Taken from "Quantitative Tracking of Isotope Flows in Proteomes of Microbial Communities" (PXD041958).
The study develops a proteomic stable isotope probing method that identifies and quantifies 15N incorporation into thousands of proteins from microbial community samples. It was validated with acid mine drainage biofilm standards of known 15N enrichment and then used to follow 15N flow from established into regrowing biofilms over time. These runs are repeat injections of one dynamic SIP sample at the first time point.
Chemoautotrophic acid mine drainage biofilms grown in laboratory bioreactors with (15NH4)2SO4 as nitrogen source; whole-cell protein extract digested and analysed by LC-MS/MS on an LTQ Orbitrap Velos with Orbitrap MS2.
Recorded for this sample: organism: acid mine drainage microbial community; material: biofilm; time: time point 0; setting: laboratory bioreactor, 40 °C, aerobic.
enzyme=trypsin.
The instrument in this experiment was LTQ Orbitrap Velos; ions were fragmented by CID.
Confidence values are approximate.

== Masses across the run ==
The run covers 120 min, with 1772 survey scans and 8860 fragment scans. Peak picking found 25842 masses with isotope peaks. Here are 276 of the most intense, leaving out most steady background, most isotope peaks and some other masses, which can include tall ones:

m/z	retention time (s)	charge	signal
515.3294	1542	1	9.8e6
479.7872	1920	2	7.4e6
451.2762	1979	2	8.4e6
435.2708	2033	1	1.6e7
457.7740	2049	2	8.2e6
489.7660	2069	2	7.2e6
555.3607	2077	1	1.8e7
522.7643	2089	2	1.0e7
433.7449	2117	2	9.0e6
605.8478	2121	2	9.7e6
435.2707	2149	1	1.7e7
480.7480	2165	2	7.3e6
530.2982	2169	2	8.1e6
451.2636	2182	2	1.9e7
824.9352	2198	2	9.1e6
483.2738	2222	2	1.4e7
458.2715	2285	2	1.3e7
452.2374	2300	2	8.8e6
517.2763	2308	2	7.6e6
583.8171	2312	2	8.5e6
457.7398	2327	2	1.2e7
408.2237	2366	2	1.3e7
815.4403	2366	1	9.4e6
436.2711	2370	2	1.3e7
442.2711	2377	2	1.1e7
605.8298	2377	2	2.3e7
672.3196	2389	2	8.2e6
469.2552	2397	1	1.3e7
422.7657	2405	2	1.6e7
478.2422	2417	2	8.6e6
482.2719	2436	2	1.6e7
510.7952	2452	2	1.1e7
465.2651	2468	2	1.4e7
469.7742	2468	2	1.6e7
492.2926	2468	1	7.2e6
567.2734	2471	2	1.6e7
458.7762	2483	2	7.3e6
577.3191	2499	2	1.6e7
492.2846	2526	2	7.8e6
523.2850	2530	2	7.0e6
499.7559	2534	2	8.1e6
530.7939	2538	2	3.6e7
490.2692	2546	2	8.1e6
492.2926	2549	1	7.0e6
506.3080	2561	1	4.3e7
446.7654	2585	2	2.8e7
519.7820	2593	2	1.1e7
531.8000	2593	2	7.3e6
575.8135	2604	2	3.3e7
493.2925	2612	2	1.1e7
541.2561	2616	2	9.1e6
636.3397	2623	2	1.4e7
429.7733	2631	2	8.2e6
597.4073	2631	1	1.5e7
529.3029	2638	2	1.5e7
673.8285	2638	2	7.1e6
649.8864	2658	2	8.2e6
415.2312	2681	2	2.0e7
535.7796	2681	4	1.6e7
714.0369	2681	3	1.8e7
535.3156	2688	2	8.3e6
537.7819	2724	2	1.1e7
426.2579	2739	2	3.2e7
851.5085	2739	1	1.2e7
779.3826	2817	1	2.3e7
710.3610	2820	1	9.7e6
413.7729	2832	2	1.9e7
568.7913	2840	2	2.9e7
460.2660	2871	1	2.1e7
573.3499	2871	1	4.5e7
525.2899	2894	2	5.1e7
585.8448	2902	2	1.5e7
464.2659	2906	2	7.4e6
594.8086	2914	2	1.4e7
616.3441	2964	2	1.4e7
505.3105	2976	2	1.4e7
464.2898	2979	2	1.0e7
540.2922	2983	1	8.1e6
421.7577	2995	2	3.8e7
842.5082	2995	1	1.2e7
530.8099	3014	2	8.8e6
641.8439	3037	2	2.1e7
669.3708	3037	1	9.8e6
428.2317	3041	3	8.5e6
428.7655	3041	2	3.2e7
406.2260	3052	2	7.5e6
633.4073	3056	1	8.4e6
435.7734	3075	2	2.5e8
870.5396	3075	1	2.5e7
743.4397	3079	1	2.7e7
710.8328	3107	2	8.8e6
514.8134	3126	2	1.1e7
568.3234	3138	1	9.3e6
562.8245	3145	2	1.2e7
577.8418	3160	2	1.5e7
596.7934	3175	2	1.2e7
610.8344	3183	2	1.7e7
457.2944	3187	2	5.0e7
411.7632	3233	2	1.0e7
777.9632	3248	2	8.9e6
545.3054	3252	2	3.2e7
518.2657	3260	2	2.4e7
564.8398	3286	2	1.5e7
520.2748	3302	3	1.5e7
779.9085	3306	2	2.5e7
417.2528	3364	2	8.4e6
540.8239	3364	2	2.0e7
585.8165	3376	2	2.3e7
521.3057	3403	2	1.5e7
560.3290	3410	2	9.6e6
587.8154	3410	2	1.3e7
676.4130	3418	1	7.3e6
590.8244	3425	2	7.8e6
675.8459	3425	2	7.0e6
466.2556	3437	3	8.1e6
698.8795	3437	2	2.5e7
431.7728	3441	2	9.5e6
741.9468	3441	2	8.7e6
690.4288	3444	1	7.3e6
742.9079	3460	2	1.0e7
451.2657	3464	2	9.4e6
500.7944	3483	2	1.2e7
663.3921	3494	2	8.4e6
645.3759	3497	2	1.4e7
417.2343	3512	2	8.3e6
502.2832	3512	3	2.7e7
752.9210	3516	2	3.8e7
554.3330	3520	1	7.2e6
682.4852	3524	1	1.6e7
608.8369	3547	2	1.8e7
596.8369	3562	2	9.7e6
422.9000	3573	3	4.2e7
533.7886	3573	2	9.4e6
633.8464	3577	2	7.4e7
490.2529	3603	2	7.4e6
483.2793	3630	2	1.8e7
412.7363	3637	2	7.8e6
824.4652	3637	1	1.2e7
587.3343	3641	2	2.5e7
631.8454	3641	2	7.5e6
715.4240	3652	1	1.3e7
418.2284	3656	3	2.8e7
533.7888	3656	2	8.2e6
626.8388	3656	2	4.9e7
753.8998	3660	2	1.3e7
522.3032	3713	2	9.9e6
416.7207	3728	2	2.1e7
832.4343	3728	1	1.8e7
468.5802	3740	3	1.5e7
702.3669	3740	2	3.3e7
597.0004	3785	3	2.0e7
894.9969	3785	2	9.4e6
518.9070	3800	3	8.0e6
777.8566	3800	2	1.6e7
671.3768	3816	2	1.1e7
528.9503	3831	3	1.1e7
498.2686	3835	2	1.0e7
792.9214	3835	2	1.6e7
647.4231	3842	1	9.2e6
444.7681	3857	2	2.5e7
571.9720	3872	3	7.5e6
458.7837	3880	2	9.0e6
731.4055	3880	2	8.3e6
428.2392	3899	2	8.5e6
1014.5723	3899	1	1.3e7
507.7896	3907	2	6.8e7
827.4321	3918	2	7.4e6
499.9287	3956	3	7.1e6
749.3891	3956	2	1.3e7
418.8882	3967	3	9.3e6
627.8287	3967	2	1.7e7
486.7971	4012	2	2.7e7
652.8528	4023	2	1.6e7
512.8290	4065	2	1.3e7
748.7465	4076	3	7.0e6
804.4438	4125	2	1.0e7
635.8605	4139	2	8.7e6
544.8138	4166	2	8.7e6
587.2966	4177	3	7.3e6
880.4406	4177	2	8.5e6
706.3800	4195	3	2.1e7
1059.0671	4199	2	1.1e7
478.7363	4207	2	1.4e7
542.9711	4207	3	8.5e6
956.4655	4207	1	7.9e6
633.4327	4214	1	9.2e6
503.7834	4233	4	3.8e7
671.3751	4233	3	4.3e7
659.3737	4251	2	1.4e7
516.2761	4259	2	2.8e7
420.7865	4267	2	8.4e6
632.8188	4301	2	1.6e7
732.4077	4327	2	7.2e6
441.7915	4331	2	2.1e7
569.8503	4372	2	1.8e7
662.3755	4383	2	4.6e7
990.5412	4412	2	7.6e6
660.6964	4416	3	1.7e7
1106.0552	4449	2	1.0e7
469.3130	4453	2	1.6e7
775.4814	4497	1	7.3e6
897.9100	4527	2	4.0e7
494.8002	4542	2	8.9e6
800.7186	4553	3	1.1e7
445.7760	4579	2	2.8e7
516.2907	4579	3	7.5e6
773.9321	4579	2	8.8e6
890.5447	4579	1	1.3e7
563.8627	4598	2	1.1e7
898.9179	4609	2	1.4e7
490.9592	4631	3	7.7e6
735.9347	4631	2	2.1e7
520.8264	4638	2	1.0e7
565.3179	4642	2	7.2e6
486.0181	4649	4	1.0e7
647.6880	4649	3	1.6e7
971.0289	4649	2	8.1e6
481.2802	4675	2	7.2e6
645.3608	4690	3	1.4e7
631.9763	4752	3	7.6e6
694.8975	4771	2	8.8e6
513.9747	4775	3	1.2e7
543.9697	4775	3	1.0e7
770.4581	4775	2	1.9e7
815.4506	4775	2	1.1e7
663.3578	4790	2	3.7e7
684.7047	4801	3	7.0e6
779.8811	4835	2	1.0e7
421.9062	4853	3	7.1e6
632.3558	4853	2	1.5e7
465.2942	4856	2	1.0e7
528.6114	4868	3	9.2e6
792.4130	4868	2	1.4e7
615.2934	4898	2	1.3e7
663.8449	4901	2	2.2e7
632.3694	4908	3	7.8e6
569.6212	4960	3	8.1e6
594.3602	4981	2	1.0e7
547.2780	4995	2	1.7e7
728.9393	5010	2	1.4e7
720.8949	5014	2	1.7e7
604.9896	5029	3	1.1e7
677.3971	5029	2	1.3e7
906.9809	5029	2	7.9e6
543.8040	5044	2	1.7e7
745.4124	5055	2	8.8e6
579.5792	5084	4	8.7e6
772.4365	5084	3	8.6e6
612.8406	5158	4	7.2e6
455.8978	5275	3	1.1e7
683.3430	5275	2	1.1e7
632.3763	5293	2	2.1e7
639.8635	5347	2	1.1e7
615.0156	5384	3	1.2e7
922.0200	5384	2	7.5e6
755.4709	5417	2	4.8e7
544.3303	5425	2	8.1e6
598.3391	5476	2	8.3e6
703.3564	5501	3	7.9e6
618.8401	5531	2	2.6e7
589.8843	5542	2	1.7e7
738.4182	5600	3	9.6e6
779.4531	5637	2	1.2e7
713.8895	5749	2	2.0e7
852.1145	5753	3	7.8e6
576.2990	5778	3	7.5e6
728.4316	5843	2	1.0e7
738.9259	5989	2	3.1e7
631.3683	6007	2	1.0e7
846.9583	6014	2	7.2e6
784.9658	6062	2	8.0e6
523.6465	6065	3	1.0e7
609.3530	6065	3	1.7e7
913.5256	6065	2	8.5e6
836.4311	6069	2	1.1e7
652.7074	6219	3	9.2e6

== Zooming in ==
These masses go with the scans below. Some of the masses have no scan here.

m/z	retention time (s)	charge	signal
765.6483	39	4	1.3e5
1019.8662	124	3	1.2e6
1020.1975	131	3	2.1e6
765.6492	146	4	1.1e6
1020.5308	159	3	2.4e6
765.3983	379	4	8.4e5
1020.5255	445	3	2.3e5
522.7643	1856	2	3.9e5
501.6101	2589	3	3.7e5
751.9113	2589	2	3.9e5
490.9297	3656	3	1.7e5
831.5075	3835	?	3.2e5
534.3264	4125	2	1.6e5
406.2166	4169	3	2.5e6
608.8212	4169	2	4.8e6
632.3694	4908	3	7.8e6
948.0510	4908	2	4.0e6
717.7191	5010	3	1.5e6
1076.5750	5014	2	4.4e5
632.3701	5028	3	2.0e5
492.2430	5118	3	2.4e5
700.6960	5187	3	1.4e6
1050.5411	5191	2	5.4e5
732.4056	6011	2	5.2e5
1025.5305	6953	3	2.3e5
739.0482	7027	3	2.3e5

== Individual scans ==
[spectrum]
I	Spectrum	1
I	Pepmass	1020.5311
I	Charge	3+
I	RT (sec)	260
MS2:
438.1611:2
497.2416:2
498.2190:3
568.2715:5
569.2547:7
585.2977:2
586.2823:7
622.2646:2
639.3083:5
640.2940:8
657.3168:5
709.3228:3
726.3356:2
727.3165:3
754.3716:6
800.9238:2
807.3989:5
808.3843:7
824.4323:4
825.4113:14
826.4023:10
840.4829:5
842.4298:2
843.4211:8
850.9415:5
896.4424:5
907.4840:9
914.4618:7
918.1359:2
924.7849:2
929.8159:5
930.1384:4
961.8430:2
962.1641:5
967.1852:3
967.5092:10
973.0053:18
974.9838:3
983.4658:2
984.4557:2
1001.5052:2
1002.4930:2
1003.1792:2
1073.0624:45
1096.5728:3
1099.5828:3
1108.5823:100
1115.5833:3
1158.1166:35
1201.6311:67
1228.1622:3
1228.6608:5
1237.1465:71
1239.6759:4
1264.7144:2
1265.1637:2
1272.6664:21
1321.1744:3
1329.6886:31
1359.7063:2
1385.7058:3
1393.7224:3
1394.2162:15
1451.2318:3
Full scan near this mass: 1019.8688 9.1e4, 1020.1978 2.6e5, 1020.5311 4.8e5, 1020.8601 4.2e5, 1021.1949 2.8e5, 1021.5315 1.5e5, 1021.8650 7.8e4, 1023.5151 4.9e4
Proposed peptide: SALQ[+0.9840]NAASVASLMLTTEVMIADIPEKEPK at M+1
Estimated probability: 80%
Also possible: SALQN[+0.9840]AASVASLMLTTEVMIADIPEKEPK at M+1 - 10%
Interpreted peaks, taking the likeliest candidate:
- 1108.5823: y20 2+
- 1237.1465: y23 2+
- 1201.6311: y22 2+
- 1073.0624: y19 2+
- 1158.1166: y21 2+
- 1329.6886: y25 2+
- 1272.6664: y24 2+
- 973.0053: y17 2+
- 1394.2162: y26 2+
- 825.4113: b9-H2O
- 967.5092: y27 3+
- 907.4840: y16 2+
- 640.2940: b7-NH3
- 843.4211: b9
- 586.2823: b6
- 914.4618: b10
- 569.2547: b6-NH3
- 850.9415: y15 2+
- 657.3168: b7
- 568.2715: b6-H2O
- 896.4424: b10-H2O
- 929.8159: y26 3+
- 639.3083: b7-H2O
- 840.4829: y7
- 1385.7058: y26-NH3 2+
- 1321.1744: y25-NH3 2+
- 498.2190: b5-NH3
- 1096.5728: b12-H2O
- 1099.5828: y20-H2O 2+
- 726.3356: b8-H2O
- 842.4298: y15-NH3 2+
- 984.4557: b11-NH3

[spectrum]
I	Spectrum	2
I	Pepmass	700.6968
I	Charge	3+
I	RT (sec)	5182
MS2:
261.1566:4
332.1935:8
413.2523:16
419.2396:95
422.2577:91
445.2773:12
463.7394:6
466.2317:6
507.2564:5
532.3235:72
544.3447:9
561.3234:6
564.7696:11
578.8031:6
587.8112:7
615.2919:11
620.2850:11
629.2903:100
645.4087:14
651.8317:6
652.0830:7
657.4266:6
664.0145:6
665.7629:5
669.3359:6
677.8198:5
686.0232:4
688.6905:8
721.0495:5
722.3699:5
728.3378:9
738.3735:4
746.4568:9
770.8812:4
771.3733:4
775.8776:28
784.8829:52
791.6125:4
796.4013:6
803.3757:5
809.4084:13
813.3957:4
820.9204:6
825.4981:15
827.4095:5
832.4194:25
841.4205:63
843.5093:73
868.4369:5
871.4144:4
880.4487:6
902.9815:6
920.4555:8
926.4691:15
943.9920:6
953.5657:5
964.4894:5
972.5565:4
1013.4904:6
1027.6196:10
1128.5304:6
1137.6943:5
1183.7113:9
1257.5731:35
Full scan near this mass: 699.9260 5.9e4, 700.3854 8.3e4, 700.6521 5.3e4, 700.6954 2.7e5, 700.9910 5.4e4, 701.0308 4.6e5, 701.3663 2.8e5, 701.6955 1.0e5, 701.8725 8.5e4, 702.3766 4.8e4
Proposed peptide: AFHLAESGISDEPTILPFR
Estimated probability: 99%
Interpreted peaks:
- 629.2903: b12 2+
- 419.2396: y3
- 422.2577: y7 2+
- 843.5093: y7
- 532.3235: y4
- 841.4205: b16 2+
- 784.8829: b15 2+
- 1257.5731: b12
- 775.8776: b15-H2O 2+
- 832.4194: b16-H2O 2+
- 413.2523: y7-H2O 2+
- 926.4691: b9
- 825.4981: y7-H2O
- 645.4087: y5
- 564.7696: b11 2+
- 620.2850: b12-H2O 2+
- 728.3378: b14 2+
- 746.4568: y6
- 587.8112: y10 2+
- 669.3359: b6
- 578.8031: y10-H2O 2+
- 463.7394: b9 2+
- 1128.5304: b11
- 677.8198: b13 2+
- 507.2564: b10 2+
- 972.5565: y8
- 813.3957: b8

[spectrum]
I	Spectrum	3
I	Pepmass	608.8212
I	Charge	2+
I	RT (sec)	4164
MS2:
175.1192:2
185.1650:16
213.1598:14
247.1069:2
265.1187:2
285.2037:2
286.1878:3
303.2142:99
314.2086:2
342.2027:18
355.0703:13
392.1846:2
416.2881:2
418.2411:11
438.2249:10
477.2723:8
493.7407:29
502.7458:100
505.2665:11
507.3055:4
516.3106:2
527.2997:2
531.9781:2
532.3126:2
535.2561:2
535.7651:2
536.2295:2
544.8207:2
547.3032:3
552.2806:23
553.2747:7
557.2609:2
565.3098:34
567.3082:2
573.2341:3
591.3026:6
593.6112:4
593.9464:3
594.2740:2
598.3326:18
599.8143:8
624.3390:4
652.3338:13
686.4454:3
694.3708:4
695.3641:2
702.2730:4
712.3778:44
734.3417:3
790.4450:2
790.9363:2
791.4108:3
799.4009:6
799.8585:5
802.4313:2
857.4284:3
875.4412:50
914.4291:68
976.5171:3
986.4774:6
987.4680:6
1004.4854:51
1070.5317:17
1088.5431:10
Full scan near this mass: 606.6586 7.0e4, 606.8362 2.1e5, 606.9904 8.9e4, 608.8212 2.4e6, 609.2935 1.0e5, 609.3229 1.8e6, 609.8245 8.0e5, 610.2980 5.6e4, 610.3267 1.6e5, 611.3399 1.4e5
Proposed peptide: LVEYFFDRK
Estimated probability: 99%
Interpreted peaks:
- 502.7458: y7 2+
- 303.2142: y2
- 914.4291: b7
- 1004.4854: y7
- 875.4412: y6
- 712.3778: y5
- 565.3098: y4
- 493.7407: y7-H2O 2+
- 552.2806: y8 2+
- 342.2027: b3
- 1070.5317: b8
- 185.1650: a2
- 213.1598: b2
- 652.3338: b5
- 505.2665: b4
- 418.2411: y3
- 438.2249: y6 2+
- 477.2723: a4
- 599.8143: parent-H2O 2+
- 986.4774: y7-H2O
- 799.4009: b6
- 694.3708: y5-H2O
- 624.3390: a5
- 573.2341: int. YFFD
- 857.4284: y6-H2O
- 547.3032: y4-H2O
- 286.1878: y2-NH3
- 285.2037: y2-H2O
- 535.7651: b8 2+
- 314.2086: a3
- 392.1846: int. VEY

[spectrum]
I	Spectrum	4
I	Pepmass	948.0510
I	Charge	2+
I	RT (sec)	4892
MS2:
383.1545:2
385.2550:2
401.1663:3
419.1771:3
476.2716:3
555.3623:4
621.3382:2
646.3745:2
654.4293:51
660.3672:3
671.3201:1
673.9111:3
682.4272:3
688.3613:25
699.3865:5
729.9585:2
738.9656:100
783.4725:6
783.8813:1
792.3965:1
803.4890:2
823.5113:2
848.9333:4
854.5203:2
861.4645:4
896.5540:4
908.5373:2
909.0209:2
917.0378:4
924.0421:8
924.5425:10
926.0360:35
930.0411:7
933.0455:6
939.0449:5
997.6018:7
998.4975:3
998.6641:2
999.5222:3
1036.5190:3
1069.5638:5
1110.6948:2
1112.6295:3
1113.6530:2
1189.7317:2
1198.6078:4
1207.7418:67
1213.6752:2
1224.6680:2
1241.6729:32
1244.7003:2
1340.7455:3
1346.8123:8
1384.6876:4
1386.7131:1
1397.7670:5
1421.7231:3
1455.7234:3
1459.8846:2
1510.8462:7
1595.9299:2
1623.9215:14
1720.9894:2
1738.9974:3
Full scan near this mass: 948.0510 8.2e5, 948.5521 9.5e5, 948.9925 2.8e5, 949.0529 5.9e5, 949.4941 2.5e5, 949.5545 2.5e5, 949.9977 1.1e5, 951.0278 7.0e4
Proposed peptide: STTEIRPITIEVGILPR
Estimated probability: 99%
Interpreted peaks:
- 738.9656: y13 2+
- 1207.7418: y11
- 654.4293: y6
- 1241.6729: b11
- 688.3613: b6
- 1623.9215: b15
- 1346.8123: y12-NH3
- 997.6018: y9
- 1510.8462: b14
- 783.4725: y7
- 699.3865: b13 2+
- 1397.7670: b13
- 939.0449: parent-H2O 2+
- 555.3623: y5
- 896.5540: y8
- 401.1663: b4-H2O
- 1340.7455: b12
- 660.3672: a6
- 682.4272: y12 2+
- 1112.6295: b10
- 673.9111: y12-NH3 2+
- 419.1771: b4
- 621.3382: b11 2+
- 1459.8846: y13-NH3
- 729.9585: y13-H2O 2+
- 1213.6752: a11
- 385.2550: y3
- 1595.9299: a15
- 1110.6948: y10
- 803.4890: y14 2+
- 1189.7317: y11-H2O
- 1720.9894: b16

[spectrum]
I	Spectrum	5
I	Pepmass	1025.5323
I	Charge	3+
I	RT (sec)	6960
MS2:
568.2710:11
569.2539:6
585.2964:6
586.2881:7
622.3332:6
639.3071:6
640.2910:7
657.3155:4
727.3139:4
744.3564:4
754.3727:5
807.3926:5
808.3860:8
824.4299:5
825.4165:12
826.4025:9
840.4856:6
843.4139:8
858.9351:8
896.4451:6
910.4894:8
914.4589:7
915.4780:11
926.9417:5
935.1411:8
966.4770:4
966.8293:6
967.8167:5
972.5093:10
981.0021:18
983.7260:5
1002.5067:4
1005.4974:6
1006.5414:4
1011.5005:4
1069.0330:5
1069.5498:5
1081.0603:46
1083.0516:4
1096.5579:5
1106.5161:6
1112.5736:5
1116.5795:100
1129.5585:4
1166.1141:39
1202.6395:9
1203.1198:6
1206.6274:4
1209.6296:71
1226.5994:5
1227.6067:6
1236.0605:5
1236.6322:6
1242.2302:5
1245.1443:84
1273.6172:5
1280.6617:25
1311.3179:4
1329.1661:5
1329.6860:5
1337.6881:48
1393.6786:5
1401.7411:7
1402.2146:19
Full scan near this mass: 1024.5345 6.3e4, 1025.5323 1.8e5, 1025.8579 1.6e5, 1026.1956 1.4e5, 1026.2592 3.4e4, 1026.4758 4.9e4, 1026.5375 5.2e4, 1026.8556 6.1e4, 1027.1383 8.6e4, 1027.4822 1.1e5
Proposed peptide: SALQ[+0.9840]NAASVASLMLTTEVM[+15.9949]IADIPEKEPK
Estimated probability: 70%
Also possible: SALQN[+0.9840]AASVASLMLTTEVM[+15.9949]IADIPEKEPK - 20%
Interpreted peaks, taking the likeliest candidate:
- 1116.5795: y20 2+
- 1245.1443: y23 2+
- 1209.6296: y22 2+
- 1337.6881: y25 2+
- 1081.0603: y19 2+
- 1166.1141: y21 2+
- 1280.6617: y24 2+
- 1402.2146: y26 2+
- 981.0021: y17 2+
- 825.4165: b9-H2O
- 568.2710: b6-H2O
- 915.4780: y16 2+
- 826.4025: b9-NH3
- 843.4139: b9
- 935.1411: y26 3+
- 858.9351: y15 2+
- 640.2910: b7-NH3
- 586.2881: b6
- 914.4589: b10
- 896.4451: b10-H2O
- 1236.6322: y23-NH3 2+
- 639.3071: b7-H2O
- 1227.6067: b13-H2O
- 569.2539: b6-NH3
- 840.4856: y7
- 1393.6786: y26-NH3 2+
- 1329.1661: y25-NH3 2+
- 1096.5579: b12-H2O
- 744.3564: b8
- 727.3139: b8-NH3
- 657.3155: b7

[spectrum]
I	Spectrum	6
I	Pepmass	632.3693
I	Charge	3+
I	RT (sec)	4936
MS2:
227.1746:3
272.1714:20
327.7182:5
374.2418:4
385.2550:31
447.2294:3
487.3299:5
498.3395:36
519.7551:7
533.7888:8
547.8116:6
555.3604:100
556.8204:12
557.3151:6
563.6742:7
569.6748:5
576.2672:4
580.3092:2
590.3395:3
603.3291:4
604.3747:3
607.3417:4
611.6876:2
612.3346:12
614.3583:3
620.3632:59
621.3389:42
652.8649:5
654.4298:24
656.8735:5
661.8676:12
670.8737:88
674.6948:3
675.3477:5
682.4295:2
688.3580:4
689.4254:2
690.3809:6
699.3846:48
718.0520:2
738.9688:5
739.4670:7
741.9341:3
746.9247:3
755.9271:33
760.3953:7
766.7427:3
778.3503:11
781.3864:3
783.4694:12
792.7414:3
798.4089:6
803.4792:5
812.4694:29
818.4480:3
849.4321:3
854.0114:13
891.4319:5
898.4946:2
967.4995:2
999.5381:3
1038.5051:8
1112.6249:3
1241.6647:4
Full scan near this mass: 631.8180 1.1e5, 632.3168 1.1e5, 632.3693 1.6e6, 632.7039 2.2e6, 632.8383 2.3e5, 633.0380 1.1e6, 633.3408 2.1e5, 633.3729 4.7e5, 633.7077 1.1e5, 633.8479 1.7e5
The same neutral mass as scan 4, in a different charge state. The peaks in common include scan 4's b13 2+, y3, y5, y6, y7, y12 2+, y13 2+ and y14 2+.
Proposed peptide: STTEIRPITIEVGILPR
Estimated probability: 99%
Interpreted peaks:
- 555.3604: y5
- 670.8737: b12 2+
- 699.3846: b13 2+
- 621.3389: b11 2+
- 498.3395: y4
- 755.9271: b14 2+
- 385.2550: y3
- 812.4694: b15 2+
- 654.4298: y6
- 272.1714: y2
- 854.0114: y15 2+
- 661.8676: b12-H2O 2+
- 612.3346: b11-H2O 2+
- 556.8204: b10 2+
- 783.4694: y7
- 739.4670: y13 2+ isotope
- 547.8116: b10-H2O 2+
- 690.3809: b13-H2O 2+
- 327.7182: y6 2+
- 569.6748: y15 3+
- 738.9688: y13 2+
- 803.4792: y14 2+
- 1241.6647: b11
- 688.3580: b6
- 1112.6249: b10
- 604.3747: y11 2+
- 227.1746: int. IL
- 999.5381: b9
- 746.9247: b14-H2O 2+
- 682.4295: y12 2+
- 898.4946: b8

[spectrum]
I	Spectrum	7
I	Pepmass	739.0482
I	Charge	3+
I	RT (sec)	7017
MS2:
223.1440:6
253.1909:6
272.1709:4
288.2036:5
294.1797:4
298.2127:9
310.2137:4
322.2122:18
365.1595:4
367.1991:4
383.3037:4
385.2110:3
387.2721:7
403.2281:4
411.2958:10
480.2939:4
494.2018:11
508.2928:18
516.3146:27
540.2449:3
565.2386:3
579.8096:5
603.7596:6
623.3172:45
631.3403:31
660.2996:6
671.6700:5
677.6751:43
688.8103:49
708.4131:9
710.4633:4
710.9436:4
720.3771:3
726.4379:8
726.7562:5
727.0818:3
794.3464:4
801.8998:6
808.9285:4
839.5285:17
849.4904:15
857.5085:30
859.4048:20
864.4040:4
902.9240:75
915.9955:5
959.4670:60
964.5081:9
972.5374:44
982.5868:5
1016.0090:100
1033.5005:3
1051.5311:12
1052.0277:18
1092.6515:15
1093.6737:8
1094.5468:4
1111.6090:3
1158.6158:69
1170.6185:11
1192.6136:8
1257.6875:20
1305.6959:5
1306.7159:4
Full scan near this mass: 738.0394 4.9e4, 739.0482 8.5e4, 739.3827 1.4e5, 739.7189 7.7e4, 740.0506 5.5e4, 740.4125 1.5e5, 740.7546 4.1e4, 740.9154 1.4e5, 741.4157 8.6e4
Proposed peptide: IAILSDILGIEDHLGDMDFK
Estimated probability: 60%
Also possible: IAILSDILGLEDHLGDMDFK - 40%
Mass alone cannot separate the I and L versions.
Interpreted peaks, taking the likeliest candidate:
- 1016.0090: y18 2+
- 902.9240: y16 2+
- 959.4670: y17 2+
- 688.8103: y12 2+
- 677.6751: y18 3+
- 859.4048: y15 2+
- 1052.0277: y19 2+ isotope
- 839.5285: b8
- 1051.5311: y19 2+
- 411.2958: b4
- 298.2127: b3
- 726.4379: b7
- 603.7596: y10 2+
- 801.8998: y14 2+
- 660.2996: y11 2+
- 294.1797: y2
- 383.3037: a4
- 540.2449: y4

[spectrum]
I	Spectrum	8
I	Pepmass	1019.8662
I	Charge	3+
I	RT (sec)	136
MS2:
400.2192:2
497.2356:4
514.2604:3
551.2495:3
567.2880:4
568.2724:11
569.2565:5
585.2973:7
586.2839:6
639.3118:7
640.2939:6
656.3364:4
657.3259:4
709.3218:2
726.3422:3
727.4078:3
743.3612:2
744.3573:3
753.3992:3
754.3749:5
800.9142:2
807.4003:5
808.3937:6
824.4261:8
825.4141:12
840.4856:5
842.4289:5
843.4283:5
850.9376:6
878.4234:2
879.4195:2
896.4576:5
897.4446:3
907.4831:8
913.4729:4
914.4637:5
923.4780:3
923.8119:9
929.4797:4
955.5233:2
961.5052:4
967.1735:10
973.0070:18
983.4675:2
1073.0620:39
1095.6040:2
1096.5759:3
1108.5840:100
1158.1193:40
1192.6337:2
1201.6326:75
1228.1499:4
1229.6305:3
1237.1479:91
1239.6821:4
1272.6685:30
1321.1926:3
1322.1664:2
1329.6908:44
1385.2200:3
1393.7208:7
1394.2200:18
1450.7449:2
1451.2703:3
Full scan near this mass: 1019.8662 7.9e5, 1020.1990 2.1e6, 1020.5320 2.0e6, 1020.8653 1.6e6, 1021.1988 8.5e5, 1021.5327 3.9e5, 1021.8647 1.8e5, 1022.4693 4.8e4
Proposed peptide: SALQNAASVASLMLTTEVMIADIPEKEPK
Estimated probability: 99%
Interpreted peaks:
- 1108.5840: y20 2+
- 1237.1479: y23 2+
- 1201.6326: y22 2+
- 1329.6908: y25 2+
- 1158.1193: y21 2+
- 1073.0620: y19 2+
- 1272.6685: y24 2+
- 973.0070: y17 2+
- 1394.2200: y26 2+ isotope
- 825.4141: b9-NH3
- 568.2724: b6-NH3
- 967.1735: y27 3+
- 907.4831: y16 2+
- 824.4261: b9-H2O
- 585.2973: b6
- 1393.7208: y26 2+
- 639.3118: b7-NH3
- 850.9376: y15 2+
- 840.4856: y7
- 843.4283: b9 isotope
- 842.4289: b9
- 896.4576: b10-NH3
- 656.3364: b7
- 929.4797: y26 3+
- 497.2356: b5-NH3
- 913.4729: b10
- 567.2880: b6-H2O
- 1228.1499: y23-H2O 2+
- 727.4078: y6
- 1385.2200: y26-NH3 2+
- 726.3422: b8-NH3
- 1321.1926: y25-NH3 2+
- 514.2604: b5
- 1096.5759: b12-NH3
- 743.3612: b8
- 400.2192: b4
- 983.4675: b11-NH3
- 1192.6337: y22-H2O 2+

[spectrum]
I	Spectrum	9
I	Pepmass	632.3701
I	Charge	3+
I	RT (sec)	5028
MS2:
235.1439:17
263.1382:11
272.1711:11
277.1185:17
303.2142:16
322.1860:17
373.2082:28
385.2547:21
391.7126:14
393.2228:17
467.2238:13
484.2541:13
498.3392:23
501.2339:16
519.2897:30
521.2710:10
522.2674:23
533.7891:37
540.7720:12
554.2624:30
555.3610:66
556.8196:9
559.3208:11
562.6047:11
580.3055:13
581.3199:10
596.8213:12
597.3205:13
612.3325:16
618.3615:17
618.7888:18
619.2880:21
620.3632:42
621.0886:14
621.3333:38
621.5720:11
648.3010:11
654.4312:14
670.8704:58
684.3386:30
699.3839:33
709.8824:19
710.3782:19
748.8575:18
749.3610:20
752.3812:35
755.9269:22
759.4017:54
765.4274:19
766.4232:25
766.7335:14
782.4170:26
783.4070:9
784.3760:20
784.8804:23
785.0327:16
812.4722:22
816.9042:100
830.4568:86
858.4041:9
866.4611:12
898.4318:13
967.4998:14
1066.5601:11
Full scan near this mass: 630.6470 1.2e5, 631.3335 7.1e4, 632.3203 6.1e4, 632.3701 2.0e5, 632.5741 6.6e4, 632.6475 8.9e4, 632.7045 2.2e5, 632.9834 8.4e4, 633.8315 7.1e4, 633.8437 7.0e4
Same neutral mass as scan 4, in a different charge state, but 2 min later. Shared peaks include scan 4's b11 2+, b13 2+, y3, y5 and y6.
Proposed peptide: STTEIRPITIEVGILPR
Estimated probability: 90%
Interpreted peaks:
- 555.3610: y5
- 670.8704: b12 2+
- 621.3333: b11 2+
- 699.3839: b13 2+
- 498.3392: y4
- 812.4722: b15 2+
- 755.9269: b14 2+
- 385.2547: y3
- 612.3325: b11-H2O 2+
- 654.4312: y6
- 272.1711: y2
- 556.8196: b10 2+

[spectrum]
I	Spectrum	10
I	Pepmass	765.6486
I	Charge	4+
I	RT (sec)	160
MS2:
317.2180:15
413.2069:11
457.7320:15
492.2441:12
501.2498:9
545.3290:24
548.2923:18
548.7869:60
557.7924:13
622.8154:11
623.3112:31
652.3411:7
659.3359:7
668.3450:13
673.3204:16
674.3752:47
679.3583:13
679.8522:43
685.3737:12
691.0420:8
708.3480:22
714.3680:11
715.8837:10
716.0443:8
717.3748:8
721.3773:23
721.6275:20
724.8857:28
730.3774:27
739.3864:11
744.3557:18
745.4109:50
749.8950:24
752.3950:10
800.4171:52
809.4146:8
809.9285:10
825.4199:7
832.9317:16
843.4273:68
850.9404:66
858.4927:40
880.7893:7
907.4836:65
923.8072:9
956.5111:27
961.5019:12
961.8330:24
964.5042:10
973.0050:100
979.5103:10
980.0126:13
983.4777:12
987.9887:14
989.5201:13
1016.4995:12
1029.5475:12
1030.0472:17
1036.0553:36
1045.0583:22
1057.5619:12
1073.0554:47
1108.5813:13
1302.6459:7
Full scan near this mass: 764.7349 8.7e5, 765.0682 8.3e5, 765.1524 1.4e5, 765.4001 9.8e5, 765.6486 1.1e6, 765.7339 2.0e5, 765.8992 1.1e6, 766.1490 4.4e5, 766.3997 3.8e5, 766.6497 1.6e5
Proposed peptide: SALQN[+0.9840]AASVASLMLTTEVMIADIPEKEPK at M+1
Estimated probability: 75%
Also possible: SALQ[+0.9840]NAASVASLMLTTEVMIADIPEKEPK at M+1 - 15%
Interpreted peaks, taking the likeliest candidate:
- 973.0050: y17 2+
- 843.4273: b9
- 850.9404: y15 2+
- 907.4836: y16 2+
- 800.4171: y14 2+
- 1073.0554: y19 2+
- 749.8950: y13 2+
- 744.3557: b8
- 1030.0472: y18 2+ isotope
- 1108.5813: y20 2+
- 983.4777: b11-H2O
- 1029.5475: y18 2+
- 685.3737: y12 2+
- 739.3864: y20 3+

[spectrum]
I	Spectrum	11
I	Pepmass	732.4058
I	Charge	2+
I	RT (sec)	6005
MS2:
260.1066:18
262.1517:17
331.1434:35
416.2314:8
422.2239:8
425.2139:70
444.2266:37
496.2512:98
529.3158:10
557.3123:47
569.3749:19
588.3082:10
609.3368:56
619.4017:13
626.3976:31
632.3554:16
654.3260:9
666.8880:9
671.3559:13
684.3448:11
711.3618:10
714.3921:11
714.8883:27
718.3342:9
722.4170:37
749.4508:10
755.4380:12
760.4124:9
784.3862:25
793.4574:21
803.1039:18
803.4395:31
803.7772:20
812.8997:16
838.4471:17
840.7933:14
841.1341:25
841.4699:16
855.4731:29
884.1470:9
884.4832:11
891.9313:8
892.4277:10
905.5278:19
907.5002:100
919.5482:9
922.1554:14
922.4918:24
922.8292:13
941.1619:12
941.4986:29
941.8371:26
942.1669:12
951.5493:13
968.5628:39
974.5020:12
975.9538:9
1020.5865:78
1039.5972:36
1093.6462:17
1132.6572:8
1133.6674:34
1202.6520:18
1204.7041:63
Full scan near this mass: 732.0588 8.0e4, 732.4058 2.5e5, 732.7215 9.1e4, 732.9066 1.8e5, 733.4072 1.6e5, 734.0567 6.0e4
Proposed peptide: MQALINALLAYSR
Estimated probability: 99%
Interpreted peaks:
- 907.5002: y8
- 496.2512: y4
- 1020.5865: y9
- 425.2139: y3
- 1204.7041: y11
- 609.3368: y5
- 557.3123: b5
- 968.5628: b9
- 722.4170: y6
- 444.2266: b4
- 1039.5972: b10
- 331.1434: b3
- 1133.6674: y10
- 855.4731: b8
- 793.4574: y7
- 1202.6520: b11
- 260.1066: b2
- 838.4471: b8-NH3
- 262.1517: y2
- 671.3559: b6
- 529.3158: a5
- 666.8880: y12 2+
- 654.3260: b6-NH3
- 416.2314: a4

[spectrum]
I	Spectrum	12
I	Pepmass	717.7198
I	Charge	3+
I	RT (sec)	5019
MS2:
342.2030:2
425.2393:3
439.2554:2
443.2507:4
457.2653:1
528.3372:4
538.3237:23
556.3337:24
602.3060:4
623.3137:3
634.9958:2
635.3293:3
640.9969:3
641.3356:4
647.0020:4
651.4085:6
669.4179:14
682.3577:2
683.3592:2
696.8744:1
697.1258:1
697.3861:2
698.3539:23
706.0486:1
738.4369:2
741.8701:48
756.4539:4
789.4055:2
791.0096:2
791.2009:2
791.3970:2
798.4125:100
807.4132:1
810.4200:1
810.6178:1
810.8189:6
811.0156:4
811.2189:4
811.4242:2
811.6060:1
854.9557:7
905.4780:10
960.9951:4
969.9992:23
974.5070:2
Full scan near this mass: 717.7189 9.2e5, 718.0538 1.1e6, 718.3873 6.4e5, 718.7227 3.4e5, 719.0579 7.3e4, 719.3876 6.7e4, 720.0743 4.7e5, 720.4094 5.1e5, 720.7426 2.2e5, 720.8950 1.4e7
Proposed peptide: LVETILSPEGSGAEVFLHPR
Estimated probability: 90%
Interpreted peaks:
- 798.4125: y15 2+
- 741.8701: y14 2+
- 556.3337: b5
- 698.3539: y13 2+
- 969.9992: y18 2+
- 538.3237: b5-H2O
- 669.4179: b6
- 905.4780: y17 2+
- 854.9557: y16 2+
- 651.4085: b6-H2O
- 960.9951: y18-H2O 2+
- 443.2507: b4
- 647.0020: y18 3+
- 528.3372: a5
- 756.4539: b7
- 425.2393: b4-H2O
- 738.4369: b7-H2O
- 342.2030: b3
- 789.4055: y15-H2O 2+
- 457.2653: int. ETIL

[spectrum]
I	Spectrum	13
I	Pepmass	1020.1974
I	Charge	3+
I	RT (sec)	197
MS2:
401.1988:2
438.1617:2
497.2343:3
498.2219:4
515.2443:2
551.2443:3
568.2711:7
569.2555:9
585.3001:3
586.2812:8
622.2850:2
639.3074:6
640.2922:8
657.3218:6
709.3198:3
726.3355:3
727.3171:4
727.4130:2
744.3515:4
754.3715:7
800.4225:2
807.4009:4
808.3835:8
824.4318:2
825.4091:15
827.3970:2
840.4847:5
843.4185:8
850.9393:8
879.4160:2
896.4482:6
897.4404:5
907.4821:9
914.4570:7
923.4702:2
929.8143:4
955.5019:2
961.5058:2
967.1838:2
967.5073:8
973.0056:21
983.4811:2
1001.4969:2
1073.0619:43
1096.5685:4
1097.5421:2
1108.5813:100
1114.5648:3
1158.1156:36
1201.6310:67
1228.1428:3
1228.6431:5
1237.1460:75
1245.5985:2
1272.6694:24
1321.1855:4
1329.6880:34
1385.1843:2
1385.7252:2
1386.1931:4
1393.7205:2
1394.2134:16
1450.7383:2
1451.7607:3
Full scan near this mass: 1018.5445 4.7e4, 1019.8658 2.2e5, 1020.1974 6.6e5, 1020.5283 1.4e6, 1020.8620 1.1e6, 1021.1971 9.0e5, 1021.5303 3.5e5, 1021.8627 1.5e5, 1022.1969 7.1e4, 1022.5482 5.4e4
Against scan 8, this peptide measures about 0.99 Da heavier. Shared peaks include scan 8's y17 2+, y19 2+, y20 2+, y21 2+, y22 2+, y23 2+, y24 2+ and y25 2+. Shifted by that mass: that scan's b5 to 515.2443, b6 to 586.2812, b7 to 657.3218, b8 to 744.3515, b9 to 843.4185.
Proposed peptide: SALQ[+0.9840]NAASVASLMLTTEVMIADIPEKEPK
Estimated probability: 95%
Interpreted peaks:
- 1108.5813: y20 2+
- 1237.1460: y23 2+
- 1201.6310: y22 2+
- 1073.0619: y19 2+
- 1158.1156: y21 2+
- 1329.6880: y25 2+
- 1272.6694: y24 2+
- 973.0056: y17 2+
- 1394.2134: y26 2+
- 825.4091: b9-H2O
- 907.4821: y16 2+
- 569.2555: b6-NH3
- 850.9393: y15 2+
- 967.5073: y27 3+
- 640.2922: b7-NH3
- 586.2812: b6
- 843.4185: b9
- 568.2711: b6-H2O
- 914.4570: b10
- 896.4482: b10-H2O
- 657.3218: b7
- 639.3074: b7-H2O
- 897.4404: b10-NH3
- 1228.6431: y23-NH3 2+
- 840.4847: y7
- 727.3171: b8-NH3
- 1321.1855: y25-NH3 2+
- 1096.5685: b12-H2O
- 498.2219: b5-NH3
- 744.3515: b8
- 929.8143: y26 3+
- 1228.1428: y23-H2O 2+
- 1114.5648: b12
- 726.3355: b8-H2O
- 497.2343: b5-H2O
- 1001.4969: b11
- 800.4225: y14 2+
- 1245.5985: b13
- 401.1988: b4
- 1097.5421: b12-NH3
- 1450.7383: y27 2+
- 983.4811: b11-H2O
- 955.5019: y8
- 1385.1843: y26-H2O 2+
- 515.2443: b5

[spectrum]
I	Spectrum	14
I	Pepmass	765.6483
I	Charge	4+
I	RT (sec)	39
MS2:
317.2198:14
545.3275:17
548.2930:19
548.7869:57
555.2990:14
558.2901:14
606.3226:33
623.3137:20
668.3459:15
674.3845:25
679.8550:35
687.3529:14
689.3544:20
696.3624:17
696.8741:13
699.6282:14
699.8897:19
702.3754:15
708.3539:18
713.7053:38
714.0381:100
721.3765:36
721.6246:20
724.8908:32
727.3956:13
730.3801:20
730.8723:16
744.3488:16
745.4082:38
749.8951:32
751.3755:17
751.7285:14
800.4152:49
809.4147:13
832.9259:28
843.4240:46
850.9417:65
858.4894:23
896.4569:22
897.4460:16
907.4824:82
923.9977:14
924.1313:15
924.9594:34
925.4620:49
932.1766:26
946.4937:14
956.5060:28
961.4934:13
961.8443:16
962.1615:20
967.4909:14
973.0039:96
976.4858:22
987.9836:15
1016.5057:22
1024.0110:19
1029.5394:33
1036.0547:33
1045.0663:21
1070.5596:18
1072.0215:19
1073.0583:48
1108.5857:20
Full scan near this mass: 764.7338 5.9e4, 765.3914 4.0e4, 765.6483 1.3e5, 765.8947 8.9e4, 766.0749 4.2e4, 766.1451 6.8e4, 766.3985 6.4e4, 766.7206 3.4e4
Proposed peptide: SALQN[+0.9840]AASVASLMLTTEVMIADIPEKEPK at M+1
Estimated probability: 75%
Also possible: SALQ[+0.9840]NAASVASLMLTTEVMIADIPEKEPK at M+1 - 15%
Interpreted peaks, taking the likeliest candidate:
- 973.0039: y17 2+
- 907.4824: y16 2+
- 850.9417: y15 2+
- 800.4152: y14 2+
- 1073.0583: y19 2+
- 843.4240: b9
- 1029.5394: y18 2+
- 749.8951: y13 2+
- 896.4569: b10-H2O
- 1108.5857: y20 2+
- 744.3488: b8
- 967.4909: y27 3+
- 727.3956: y6

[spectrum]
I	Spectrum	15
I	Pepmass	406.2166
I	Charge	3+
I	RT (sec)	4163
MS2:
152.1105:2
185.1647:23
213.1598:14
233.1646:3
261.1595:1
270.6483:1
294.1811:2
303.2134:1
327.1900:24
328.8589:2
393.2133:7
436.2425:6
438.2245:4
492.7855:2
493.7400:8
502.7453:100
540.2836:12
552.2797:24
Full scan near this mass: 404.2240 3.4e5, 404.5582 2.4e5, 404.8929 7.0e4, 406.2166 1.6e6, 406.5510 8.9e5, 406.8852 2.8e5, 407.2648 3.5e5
Same neutral mass as scan 3, at another charge and at about the same time. Recurring here: scan 3's b2, y2, y6 2+, y7 2+ and y8 2+.
Proposed peptide: LVEYFFDRK
Estimated probability: 99%
Interpreted peaks:
- 502.7453: y7 2+
- 552.2797: y8 2+
- 185.1647: a2
- 213.1598: b2
- 493.7400: y7-H2O 2+
- 438.2245: y6 2+
- 152.1105: y2 2+
- 303.2134: y2

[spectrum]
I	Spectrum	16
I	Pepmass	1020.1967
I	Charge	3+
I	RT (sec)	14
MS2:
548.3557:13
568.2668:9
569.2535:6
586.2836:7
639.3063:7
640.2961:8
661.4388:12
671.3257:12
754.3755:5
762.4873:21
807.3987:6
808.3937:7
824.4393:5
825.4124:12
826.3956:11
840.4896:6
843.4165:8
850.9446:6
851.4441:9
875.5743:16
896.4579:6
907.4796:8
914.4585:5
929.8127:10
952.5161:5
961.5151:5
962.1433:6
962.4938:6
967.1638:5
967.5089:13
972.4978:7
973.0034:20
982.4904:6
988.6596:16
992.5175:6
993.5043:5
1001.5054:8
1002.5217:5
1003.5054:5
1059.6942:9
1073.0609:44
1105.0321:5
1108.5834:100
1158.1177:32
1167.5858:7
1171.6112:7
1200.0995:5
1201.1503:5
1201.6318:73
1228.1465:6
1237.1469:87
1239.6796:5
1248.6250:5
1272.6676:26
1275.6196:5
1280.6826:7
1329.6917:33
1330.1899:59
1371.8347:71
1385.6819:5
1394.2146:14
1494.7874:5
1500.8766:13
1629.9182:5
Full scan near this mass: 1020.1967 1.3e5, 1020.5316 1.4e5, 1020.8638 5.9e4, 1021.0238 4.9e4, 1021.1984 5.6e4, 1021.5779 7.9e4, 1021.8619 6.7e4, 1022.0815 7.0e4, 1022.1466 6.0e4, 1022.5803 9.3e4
The same precursor as scan 13, but 3 min earlier. Recurring here: scan 13's y21 2+, y22 2+, y23 2+, y24 2+, y25 2+, y26 2+, y26 3+ and y27 3+.
Proposed peptide: SALQ[+0.9840]NAASVASLMLTTEVMIADIPEKEPK
Estimated probability: 75%
Also possible: SALQN[+0.9840]AASVASLMLTTEVMIADIPEKEPK - 15%
The fragments leave the site open.
Interpreted peaks, taking the likeliest candidate:
- 1108.5834: y20 2+
- 1237.1469: y23 2+
- 1201.6318: y22 2+
- 1330.1899: y25 2+ isotope
- 1073.0609: y19 2+
- 1329.6917: y25 2+
- 1158.1177: y21 2+
- 1272.6676: y24 2+
- 973.0034: y17 2+
- 1394.2146: y26 2+
- 967.5089: y27 3+
- 825.4124: b9-H2O
- 826.3956: b9-NH3
- 929.8127: y26 3+
- 568.2668: b6-H2O
- 851.4441: y15 2+ isotope
- 640.2961: b7-NH3
- 907.4796: y16 2+
- 843.4165: b9
- 586.2836: b6
- 639.3063: b7-H2O
- 569.2535: b6-NH3
- 850.9446: y15 2+
- 896.4579: b10-H2O
- 1228.1465: y23-H2O 2+
- 840.4896: y7
- 914.4585: b10

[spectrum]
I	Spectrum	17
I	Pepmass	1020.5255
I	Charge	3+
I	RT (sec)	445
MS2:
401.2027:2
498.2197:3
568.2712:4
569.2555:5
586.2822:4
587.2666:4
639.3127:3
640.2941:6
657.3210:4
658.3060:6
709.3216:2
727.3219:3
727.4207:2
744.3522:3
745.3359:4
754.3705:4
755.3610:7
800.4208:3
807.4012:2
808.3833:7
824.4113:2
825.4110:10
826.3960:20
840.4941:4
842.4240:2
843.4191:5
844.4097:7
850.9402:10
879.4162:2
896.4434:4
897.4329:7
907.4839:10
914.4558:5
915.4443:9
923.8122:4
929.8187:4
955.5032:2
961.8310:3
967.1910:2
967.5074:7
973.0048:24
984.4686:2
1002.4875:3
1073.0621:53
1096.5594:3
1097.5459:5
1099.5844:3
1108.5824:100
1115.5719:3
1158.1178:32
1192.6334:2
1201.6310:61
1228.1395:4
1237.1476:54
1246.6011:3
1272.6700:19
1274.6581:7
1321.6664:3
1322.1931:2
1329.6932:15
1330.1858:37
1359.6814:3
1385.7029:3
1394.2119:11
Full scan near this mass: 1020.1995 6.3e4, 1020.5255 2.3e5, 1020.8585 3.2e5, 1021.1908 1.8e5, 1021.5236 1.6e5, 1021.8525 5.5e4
Proposed peptide: SALQ[+0.9840]NAASVASLMLTTEVMIADIPEKEPK at M+1
Estimated probability: 75%
Also possible: SALQN[+0.9840]AASVASLMLTTEVMIADIPEKEPK at M+1 - 10%; something else - 15%
Interpreted peaks, taking the likeliest candidate:
- 1108.5824: y20 2+
- 1201.6310: y22 2+
- 1237.1476: y23 2+
- 1073.0621: y19 2+
- 1330.1858: y25 2+ isotope
- 1158.1178: y21 2+
- 973.0048: y17 2+
- 826.3960: b9-NH3
- 1272.6700: y24 2+
- 1329.6932: y25 2+
- 1394.2119: y26 2+
- 825.4110: b9-H2O
- 907.4839: y16 2+
- 850.9402: y15 2+
- 897.4329: b10-NH3
- 967.5074: y27 3+
- 640.2941: b7-NH3
- 569.2555: b6-NH3
- 914.4558: b10
- 1097.5459: b12-NH3
- 843.4191: b9
- 586.2822: b6
- 568.2712: b6-H2O
- 657.3210: b7
- 896.4434: b10-H2O
- 1228.1395: y23-H2O 2+
- 1385.7029: y26-NH3 2+
- 727.3219: b8-NH3
- 1096.5594: b12-H2O
- 498.2197: b5-NH3
- 639.3127: b7-H2O
- 1099.5844: y20-H2O 2+
- 800.4208: y14 2+
- 744.3522: b8
- 984.4686: b11-NH3
- 955.5032: y8
- 1192.6334: y22-H2O 2+
- 401.2027: b4
- 842.4240: y15-NH3 2+

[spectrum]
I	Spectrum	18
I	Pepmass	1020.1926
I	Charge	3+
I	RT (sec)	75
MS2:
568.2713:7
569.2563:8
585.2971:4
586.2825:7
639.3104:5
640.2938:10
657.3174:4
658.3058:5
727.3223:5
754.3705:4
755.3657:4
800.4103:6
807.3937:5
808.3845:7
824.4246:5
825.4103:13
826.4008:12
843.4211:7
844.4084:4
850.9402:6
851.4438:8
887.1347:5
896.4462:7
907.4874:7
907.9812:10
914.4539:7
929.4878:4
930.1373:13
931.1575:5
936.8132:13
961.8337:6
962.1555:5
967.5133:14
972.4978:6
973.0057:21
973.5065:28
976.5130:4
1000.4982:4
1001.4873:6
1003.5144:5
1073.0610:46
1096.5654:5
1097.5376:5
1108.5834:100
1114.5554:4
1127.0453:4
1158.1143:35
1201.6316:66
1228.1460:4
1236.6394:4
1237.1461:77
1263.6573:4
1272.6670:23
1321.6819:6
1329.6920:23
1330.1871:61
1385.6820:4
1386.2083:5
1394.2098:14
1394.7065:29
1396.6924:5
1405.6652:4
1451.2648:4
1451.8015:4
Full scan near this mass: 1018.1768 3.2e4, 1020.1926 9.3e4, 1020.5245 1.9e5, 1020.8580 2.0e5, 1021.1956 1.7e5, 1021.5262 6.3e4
The same precursor as scan 13, but 2 min earlier. Shared peaks include scan 13's y19 2+, y20 2+, y21 2+, y22 2+, y23 2+, y24 2+, y25 2+ and y26 2+.
Proposed peptide: SALQ[+0.9840]NAASVASLMLTTEVMIADIPEKEPK
Estimated probability: 70%
Also possible: SALQN[+0.9840]AASVASLMLTTEVMIADIPEKEPK - 20%
The fragments leave the site open.
Interpreted peaks, taking the likeliest candidate:
- 1108.5834: y20 2+
- 1237.1461: y23 2+
- 1201.6316: y22 2+
- 1330.1871: y25 2+ isotope
- 1073.0610: y19 2+
- 1158.1143: y21 2+
- 1394.7065: y26 2+ isotope
- 973.5065: y17 2+ isotope
- 1329.6920: y25 2+
- 1272.6670: y24 2+
- 973.0057: y17 2+
- 1394.2098: y26 2+
- 825.4103: b9-H2O
- 826.4008: b9-NH3
- 640.2938: b7-NH3
- 907.9812: y16 2+ isotope
- 569.2563: b6-NH3
- 851.4438: y15 2+ isotope
- 907.4874: y16 2+
- 586.2825: b6
- 568.2713: b6-H2O
- 914.4539: b10
- 896.4462: b10-H2O
- 843.4211: b9
- 850.9402: y15 2+
- 1001.4873: b11
- 800.4103: y14 2+
- 1097.5376: b12-NH3
- 727.3223: b8-NH3
- 1096.5654: b12-H2O
- 639.3104: b7-H2O
- 1385.6820: y26-NH3 2+
- 657.3174: b7
- 1228.1460: y23-H2O 2+
- 1263.6573: y24-H2O 2+

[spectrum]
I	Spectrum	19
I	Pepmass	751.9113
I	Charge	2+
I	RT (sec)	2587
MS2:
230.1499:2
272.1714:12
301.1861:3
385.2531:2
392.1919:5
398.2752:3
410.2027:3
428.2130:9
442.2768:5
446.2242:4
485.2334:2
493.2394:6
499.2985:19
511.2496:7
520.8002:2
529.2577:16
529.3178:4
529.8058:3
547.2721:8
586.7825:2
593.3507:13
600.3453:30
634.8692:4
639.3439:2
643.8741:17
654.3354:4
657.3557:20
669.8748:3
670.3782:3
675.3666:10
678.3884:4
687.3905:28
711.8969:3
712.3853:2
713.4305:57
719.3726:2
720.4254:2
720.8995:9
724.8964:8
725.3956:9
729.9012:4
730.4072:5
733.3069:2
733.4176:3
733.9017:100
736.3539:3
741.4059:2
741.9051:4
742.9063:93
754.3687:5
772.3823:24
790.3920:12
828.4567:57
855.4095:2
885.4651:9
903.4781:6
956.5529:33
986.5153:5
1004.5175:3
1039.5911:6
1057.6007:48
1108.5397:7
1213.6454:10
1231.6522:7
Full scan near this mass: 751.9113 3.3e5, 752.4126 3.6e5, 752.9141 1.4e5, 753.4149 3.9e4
Proposed peptide: ESTKTKDITGGLPR
Estimated probability: 99%
Interpreted peaks:
- 742.9063: parent-H2O 2+
- 828.4567: y8
- 713.4305: y7
- 1057.6007: y10
- 956.5529: y9
- 600.3453: y6
- 687.3905: y13 2+
- 772.3823: b7-H2O
- 657.3557: b6-H2O
- 499.2985: y5
- 643.8741: y12 2+
- 529.2577: b5-H2O
- 593.3507: y11 2+
- 790.3920: b7
- 272.1714: y2
- 675.3666: b6
- 1213.6454: b12-H2O
- 885.4651: b8-H2O
- 428.2130: b4-H2O
- 547.2721: b5
- 1231.6522: b12
- 1039.5911: y10-H2O
- 903.4781: b8
- 986.5153: b9-H2O
- 442.2768: y4
- 446.2242: b4
- 678.3884: y13-H2O 2+
- 634.8692: y12-H2O 2+
- 1004.5175: b9
- 230.1499: int. TK
- 385.2531: y3

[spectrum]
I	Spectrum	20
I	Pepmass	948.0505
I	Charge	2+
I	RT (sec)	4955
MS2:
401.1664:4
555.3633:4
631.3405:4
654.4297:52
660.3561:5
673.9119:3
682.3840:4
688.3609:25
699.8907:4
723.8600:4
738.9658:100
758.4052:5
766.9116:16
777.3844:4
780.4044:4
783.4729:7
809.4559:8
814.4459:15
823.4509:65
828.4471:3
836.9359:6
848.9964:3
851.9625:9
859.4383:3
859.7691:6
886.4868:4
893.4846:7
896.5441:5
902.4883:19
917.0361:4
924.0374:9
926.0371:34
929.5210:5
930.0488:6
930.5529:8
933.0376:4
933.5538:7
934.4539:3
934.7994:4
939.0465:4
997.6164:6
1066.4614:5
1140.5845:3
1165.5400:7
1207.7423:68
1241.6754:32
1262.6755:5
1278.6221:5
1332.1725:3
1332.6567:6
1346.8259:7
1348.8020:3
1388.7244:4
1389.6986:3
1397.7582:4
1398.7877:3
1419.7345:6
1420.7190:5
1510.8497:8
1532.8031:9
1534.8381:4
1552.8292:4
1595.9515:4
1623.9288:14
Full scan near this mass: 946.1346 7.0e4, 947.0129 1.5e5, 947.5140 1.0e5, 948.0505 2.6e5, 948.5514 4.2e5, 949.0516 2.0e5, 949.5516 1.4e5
The same neutral mass as scan 6, in a different charge state and at about the same time. Recurring here: that scan's b6, b11, y5, y6, y7 and y13 2+.
Proposed peptide: STTEIRPITIEVGILPR
Estimated probability: 99%
Interpreted peaks:
- 738.9658: y13 2+
- 1207.7423: y11
- 654.4297: y6
- 1241.6754: b11
- 688.3609: b6
- 1623.9288: b15
- 1510.8497: b14
- 1346.8259: y12-NH3
- 783.4729: y7
- 997.6164: y9
- 939.0465: parent-H2O 2+
- 1397.7582: b13
- 401.1664: b4-H2O
- 555.3633: y5
- 673.9119: y12-NH3 2+

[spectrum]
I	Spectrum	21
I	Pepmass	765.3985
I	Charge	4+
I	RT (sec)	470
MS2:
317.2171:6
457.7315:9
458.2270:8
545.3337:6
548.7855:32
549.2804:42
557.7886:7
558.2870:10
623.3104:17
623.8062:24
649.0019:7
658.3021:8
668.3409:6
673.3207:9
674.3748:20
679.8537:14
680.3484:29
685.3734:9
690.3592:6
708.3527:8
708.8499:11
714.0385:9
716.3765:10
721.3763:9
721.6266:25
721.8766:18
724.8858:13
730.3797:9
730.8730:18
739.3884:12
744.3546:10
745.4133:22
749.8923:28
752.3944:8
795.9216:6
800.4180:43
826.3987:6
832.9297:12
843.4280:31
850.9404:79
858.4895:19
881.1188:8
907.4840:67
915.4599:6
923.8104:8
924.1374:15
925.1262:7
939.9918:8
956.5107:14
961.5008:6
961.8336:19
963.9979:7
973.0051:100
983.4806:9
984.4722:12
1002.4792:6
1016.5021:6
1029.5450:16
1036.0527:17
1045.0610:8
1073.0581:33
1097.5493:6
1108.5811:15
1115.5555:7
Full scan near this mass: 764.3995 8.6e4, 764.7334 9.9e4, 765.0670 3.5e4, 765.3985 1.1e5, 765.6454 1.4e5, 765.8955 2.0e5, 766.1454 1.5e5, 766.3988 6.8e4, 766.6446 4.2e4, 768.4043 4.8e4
Proposed peptide: SALQ[+0.9840]NAASVASLMLTTEVMIADIPEKEPK
Estimated probability: 45%
Also possible: SALQN[+0.9840]AASVASLMLTTEVMIADIPEKEPK - 35%; something else - 20%
The fragments leave the site open.
Interpreted peaks, taking the likeliest candidate:
- 973.0051: y17 2+
- 850.9404: y15 2+
- 907.4840: y16 2+
- 800.4180: y14 2+
- 1073.0581: y19 2+
- 843.4280: b9
- 749.8923: y13 2+
- 1029.5450: y18 2+
- 1108.5811: y20 2+
- 984.4722: b11-NH3
- 739.3884: y20 3+
- 744.3546: b8
- 685.3734: y12 2+
- 983.4806: b11-H2O
- 649.0019: y17 3+
- 963.9979: y17-H2O 2+
- 826.3987: b9-NH3
- 1097.5493: b12-NH3

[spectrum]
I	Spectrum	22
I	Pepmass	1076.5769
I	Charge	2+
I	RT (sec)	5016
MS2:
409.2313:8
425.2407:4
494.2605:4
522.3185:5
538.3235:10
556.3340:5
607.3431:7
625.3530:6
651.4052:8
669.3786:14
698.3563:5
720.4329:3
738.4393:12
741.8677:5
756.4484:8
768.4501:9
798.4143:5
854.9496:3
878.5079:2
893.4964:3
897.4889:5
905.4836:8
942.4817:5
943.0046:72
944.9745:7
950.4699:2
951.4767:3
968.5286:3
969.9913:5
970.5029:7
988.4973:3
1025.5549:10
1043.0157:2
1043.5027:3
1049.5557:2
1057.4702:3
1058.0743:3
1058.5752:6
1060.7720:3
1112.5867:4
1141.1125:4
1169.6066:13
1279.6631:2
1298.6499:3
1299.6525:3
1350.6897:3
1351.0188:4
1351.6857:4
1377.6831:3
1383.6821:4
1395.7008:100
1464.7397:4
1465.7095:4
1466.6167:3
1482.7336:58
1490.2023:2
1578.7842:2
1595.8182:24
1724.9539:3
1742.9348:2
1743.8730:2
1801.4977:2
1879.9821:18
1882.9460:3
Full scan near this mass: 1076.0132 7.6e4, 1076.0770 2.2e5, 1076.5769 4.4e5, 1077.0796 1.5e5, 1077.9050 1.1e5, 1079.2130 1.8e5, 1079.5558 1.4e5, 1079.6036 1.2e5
Proposed peptide: LVETILSPEGSGAEVFLHPR at M+1
Estimated probability: 99%
Interpreted peaks:
- 1395.7008: y13
- 1482.7336: y14
- 1595.8182: y15
- 1879.9821: b18
- 669.3786: y5
- 1169.6066: y11
- 738.4393: b7-H2O
- 538.3235: b5-H2O
- 1025.5549: y9
- 768.4501: y6
- 905.4836: y17 2+
- 409.2313: y3
- 651.4052: b6-H2O
- 756.4484: b7
- 798.4143: y15 2+
- 556.3340: b5
- 897.4889: y7
- 522.3185: y4
- 698.3563: y13 2+
- 969.9913: y18 2+
- 741.8677: y14 2+
- 1464.7397: b15-H2O
- 1112.5867: y10
- 1383.6821: b14
- 425.2407: b4-H2O
- 1465.7095: y14-NH3
- 1377.6831: y13-H2O
- 1299.6525: y12 isotope
- 968.5286: y8
- 1298.6499: y12
- 854.9496: y16 2+
- 1742.9348: b17
- 1578.7842: y15-NH3

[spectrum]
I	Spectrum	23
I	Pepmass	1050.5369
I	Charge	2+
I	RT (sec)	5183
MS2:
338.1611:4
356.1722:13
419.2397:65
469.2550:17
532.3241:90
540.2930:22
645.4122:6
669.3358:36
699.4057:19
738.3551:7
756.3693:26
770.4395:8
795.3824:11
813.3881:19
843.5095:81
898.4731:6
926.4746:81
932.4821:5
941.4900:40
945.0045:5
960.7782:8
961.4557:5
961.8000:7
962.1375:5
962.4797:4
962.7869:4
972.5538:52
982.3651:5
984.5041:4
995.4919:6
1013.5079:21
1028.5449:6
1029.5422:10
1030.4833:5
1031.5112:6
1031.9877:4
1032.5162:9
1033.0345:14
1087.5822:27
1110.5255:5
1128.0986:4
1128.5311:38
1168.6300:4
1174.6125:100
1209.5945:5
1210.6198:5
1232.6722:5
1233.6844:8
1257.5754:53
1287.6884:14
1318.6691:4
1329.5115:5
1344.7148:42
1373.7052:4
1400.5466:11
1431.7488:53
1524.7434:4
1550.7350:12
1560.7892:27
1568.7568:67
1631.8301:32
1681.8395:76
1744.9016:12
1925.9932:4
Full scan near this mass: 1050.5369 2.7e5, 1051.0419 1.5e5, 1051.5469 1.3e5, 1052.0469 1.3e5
Same neutral mass as scan 2, in a different charge state and at about the same time. Shared peaks include scan 2's b9, b11, b12, y3, y4, y5, y7 and y8.
Proposed peptide: AFHLAESGISDEPTILPFR
Estimated probability: 99%
Interpreted peaks:
- 1174.6125: y10
- 532.3241: y4
- 843.5095: y7
- 926.4746: b9
- 1681.8395: b16
- 1568.7568: b15
- 419.2397: y3
- 1257.5754: b12
- 1431.7488: y13
- 972.5538: y8
- 1344.7148: y12
- 941.4900: y17 2+
- 1128.5311: b11
- 669.3358: b6
- 1631.8301: y15
- 1087.5822: y9
- 1560.7892: y14
- 756.3693: b7
- 540.2930: b5
- 1013.5079: b10
- 813.3881: b8
- 469.2550: b4
- 1287.6884: y11
- 356.1722: b3
- 1550.7350: b15-H2O
- 1744.9016: y16
- 795.3824: b8-H2O
- 738.3551: b7-H2O
- 645.4122: y5
- 995.4919: b10-H2O
- 898.4731: a9
- 932.4821: y17-H2O 2+
- 1110.5255: b11-H2O
- 338.1611: b3-H2O

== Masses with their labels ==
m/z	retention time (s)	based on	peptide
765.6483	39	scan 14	SALQN[+0.9840]AASVASLMLTTEVMIADIPEKEPK at M+1 (uncertain)
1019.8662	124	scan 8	SALQNAASVASLMLTTEVMIADIPEKEPK
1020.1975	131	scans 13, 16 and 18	SALQ[+0.9840]NAASVASLMLTTEVMIADIPEKEPK
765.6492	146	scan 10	SALQN[+0.9840]AASVASLMLTTEVMIADIPEKEPK at M+1 (uncertain)
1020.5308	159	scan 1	SALQ[+0.9840]NAASVASLMLTTEVMIADIPEKEPK at M+1 (uncertain)
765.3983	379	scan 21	SALQ[+0.9840]NAASVASLMLTTEVMIADIPEKEPK (site uncertain)
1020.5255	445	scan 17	SALQ[+0.9840]NAASVASLMLTTEVMIADIPEKEPK at M+1 (uncertain)
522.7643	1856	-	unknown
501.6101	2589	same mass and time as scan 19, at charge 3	ESTKTKDITGGLPR
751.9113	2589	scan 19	ESTKTKDITGGLPR
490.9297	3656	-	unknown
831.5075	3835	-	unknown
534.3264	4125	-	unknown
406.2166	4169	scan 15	LVEYFFDRK
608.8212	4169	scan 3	LVEYFFDRK
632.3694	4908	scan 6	STTEIRPITIEVGILPR
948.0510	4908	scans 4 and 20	STTEIRPITIEVGILPR
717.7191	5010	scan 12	LVETILSPEGSGAEVFLHPR
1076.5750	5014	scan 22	LVETILSPEGSGAEVFLHPR at M+1
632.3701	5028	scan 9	STTEIRPITIEVGILPR
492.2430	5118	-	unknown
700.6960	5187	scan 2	AFHLAESGISDEPTILPFR
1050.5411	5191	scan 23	AFHLAESGISDEPTILPFR
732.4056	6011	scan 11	MQALINALLAYSR
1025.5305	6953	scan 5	SALQ[+0.9840]NAASVASLMLTTEVM[+15.9949]IADIPEKEPK (uncertain)
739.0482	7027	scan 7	IAILSDILGIEDHLGDMDFK (I or L uncertain)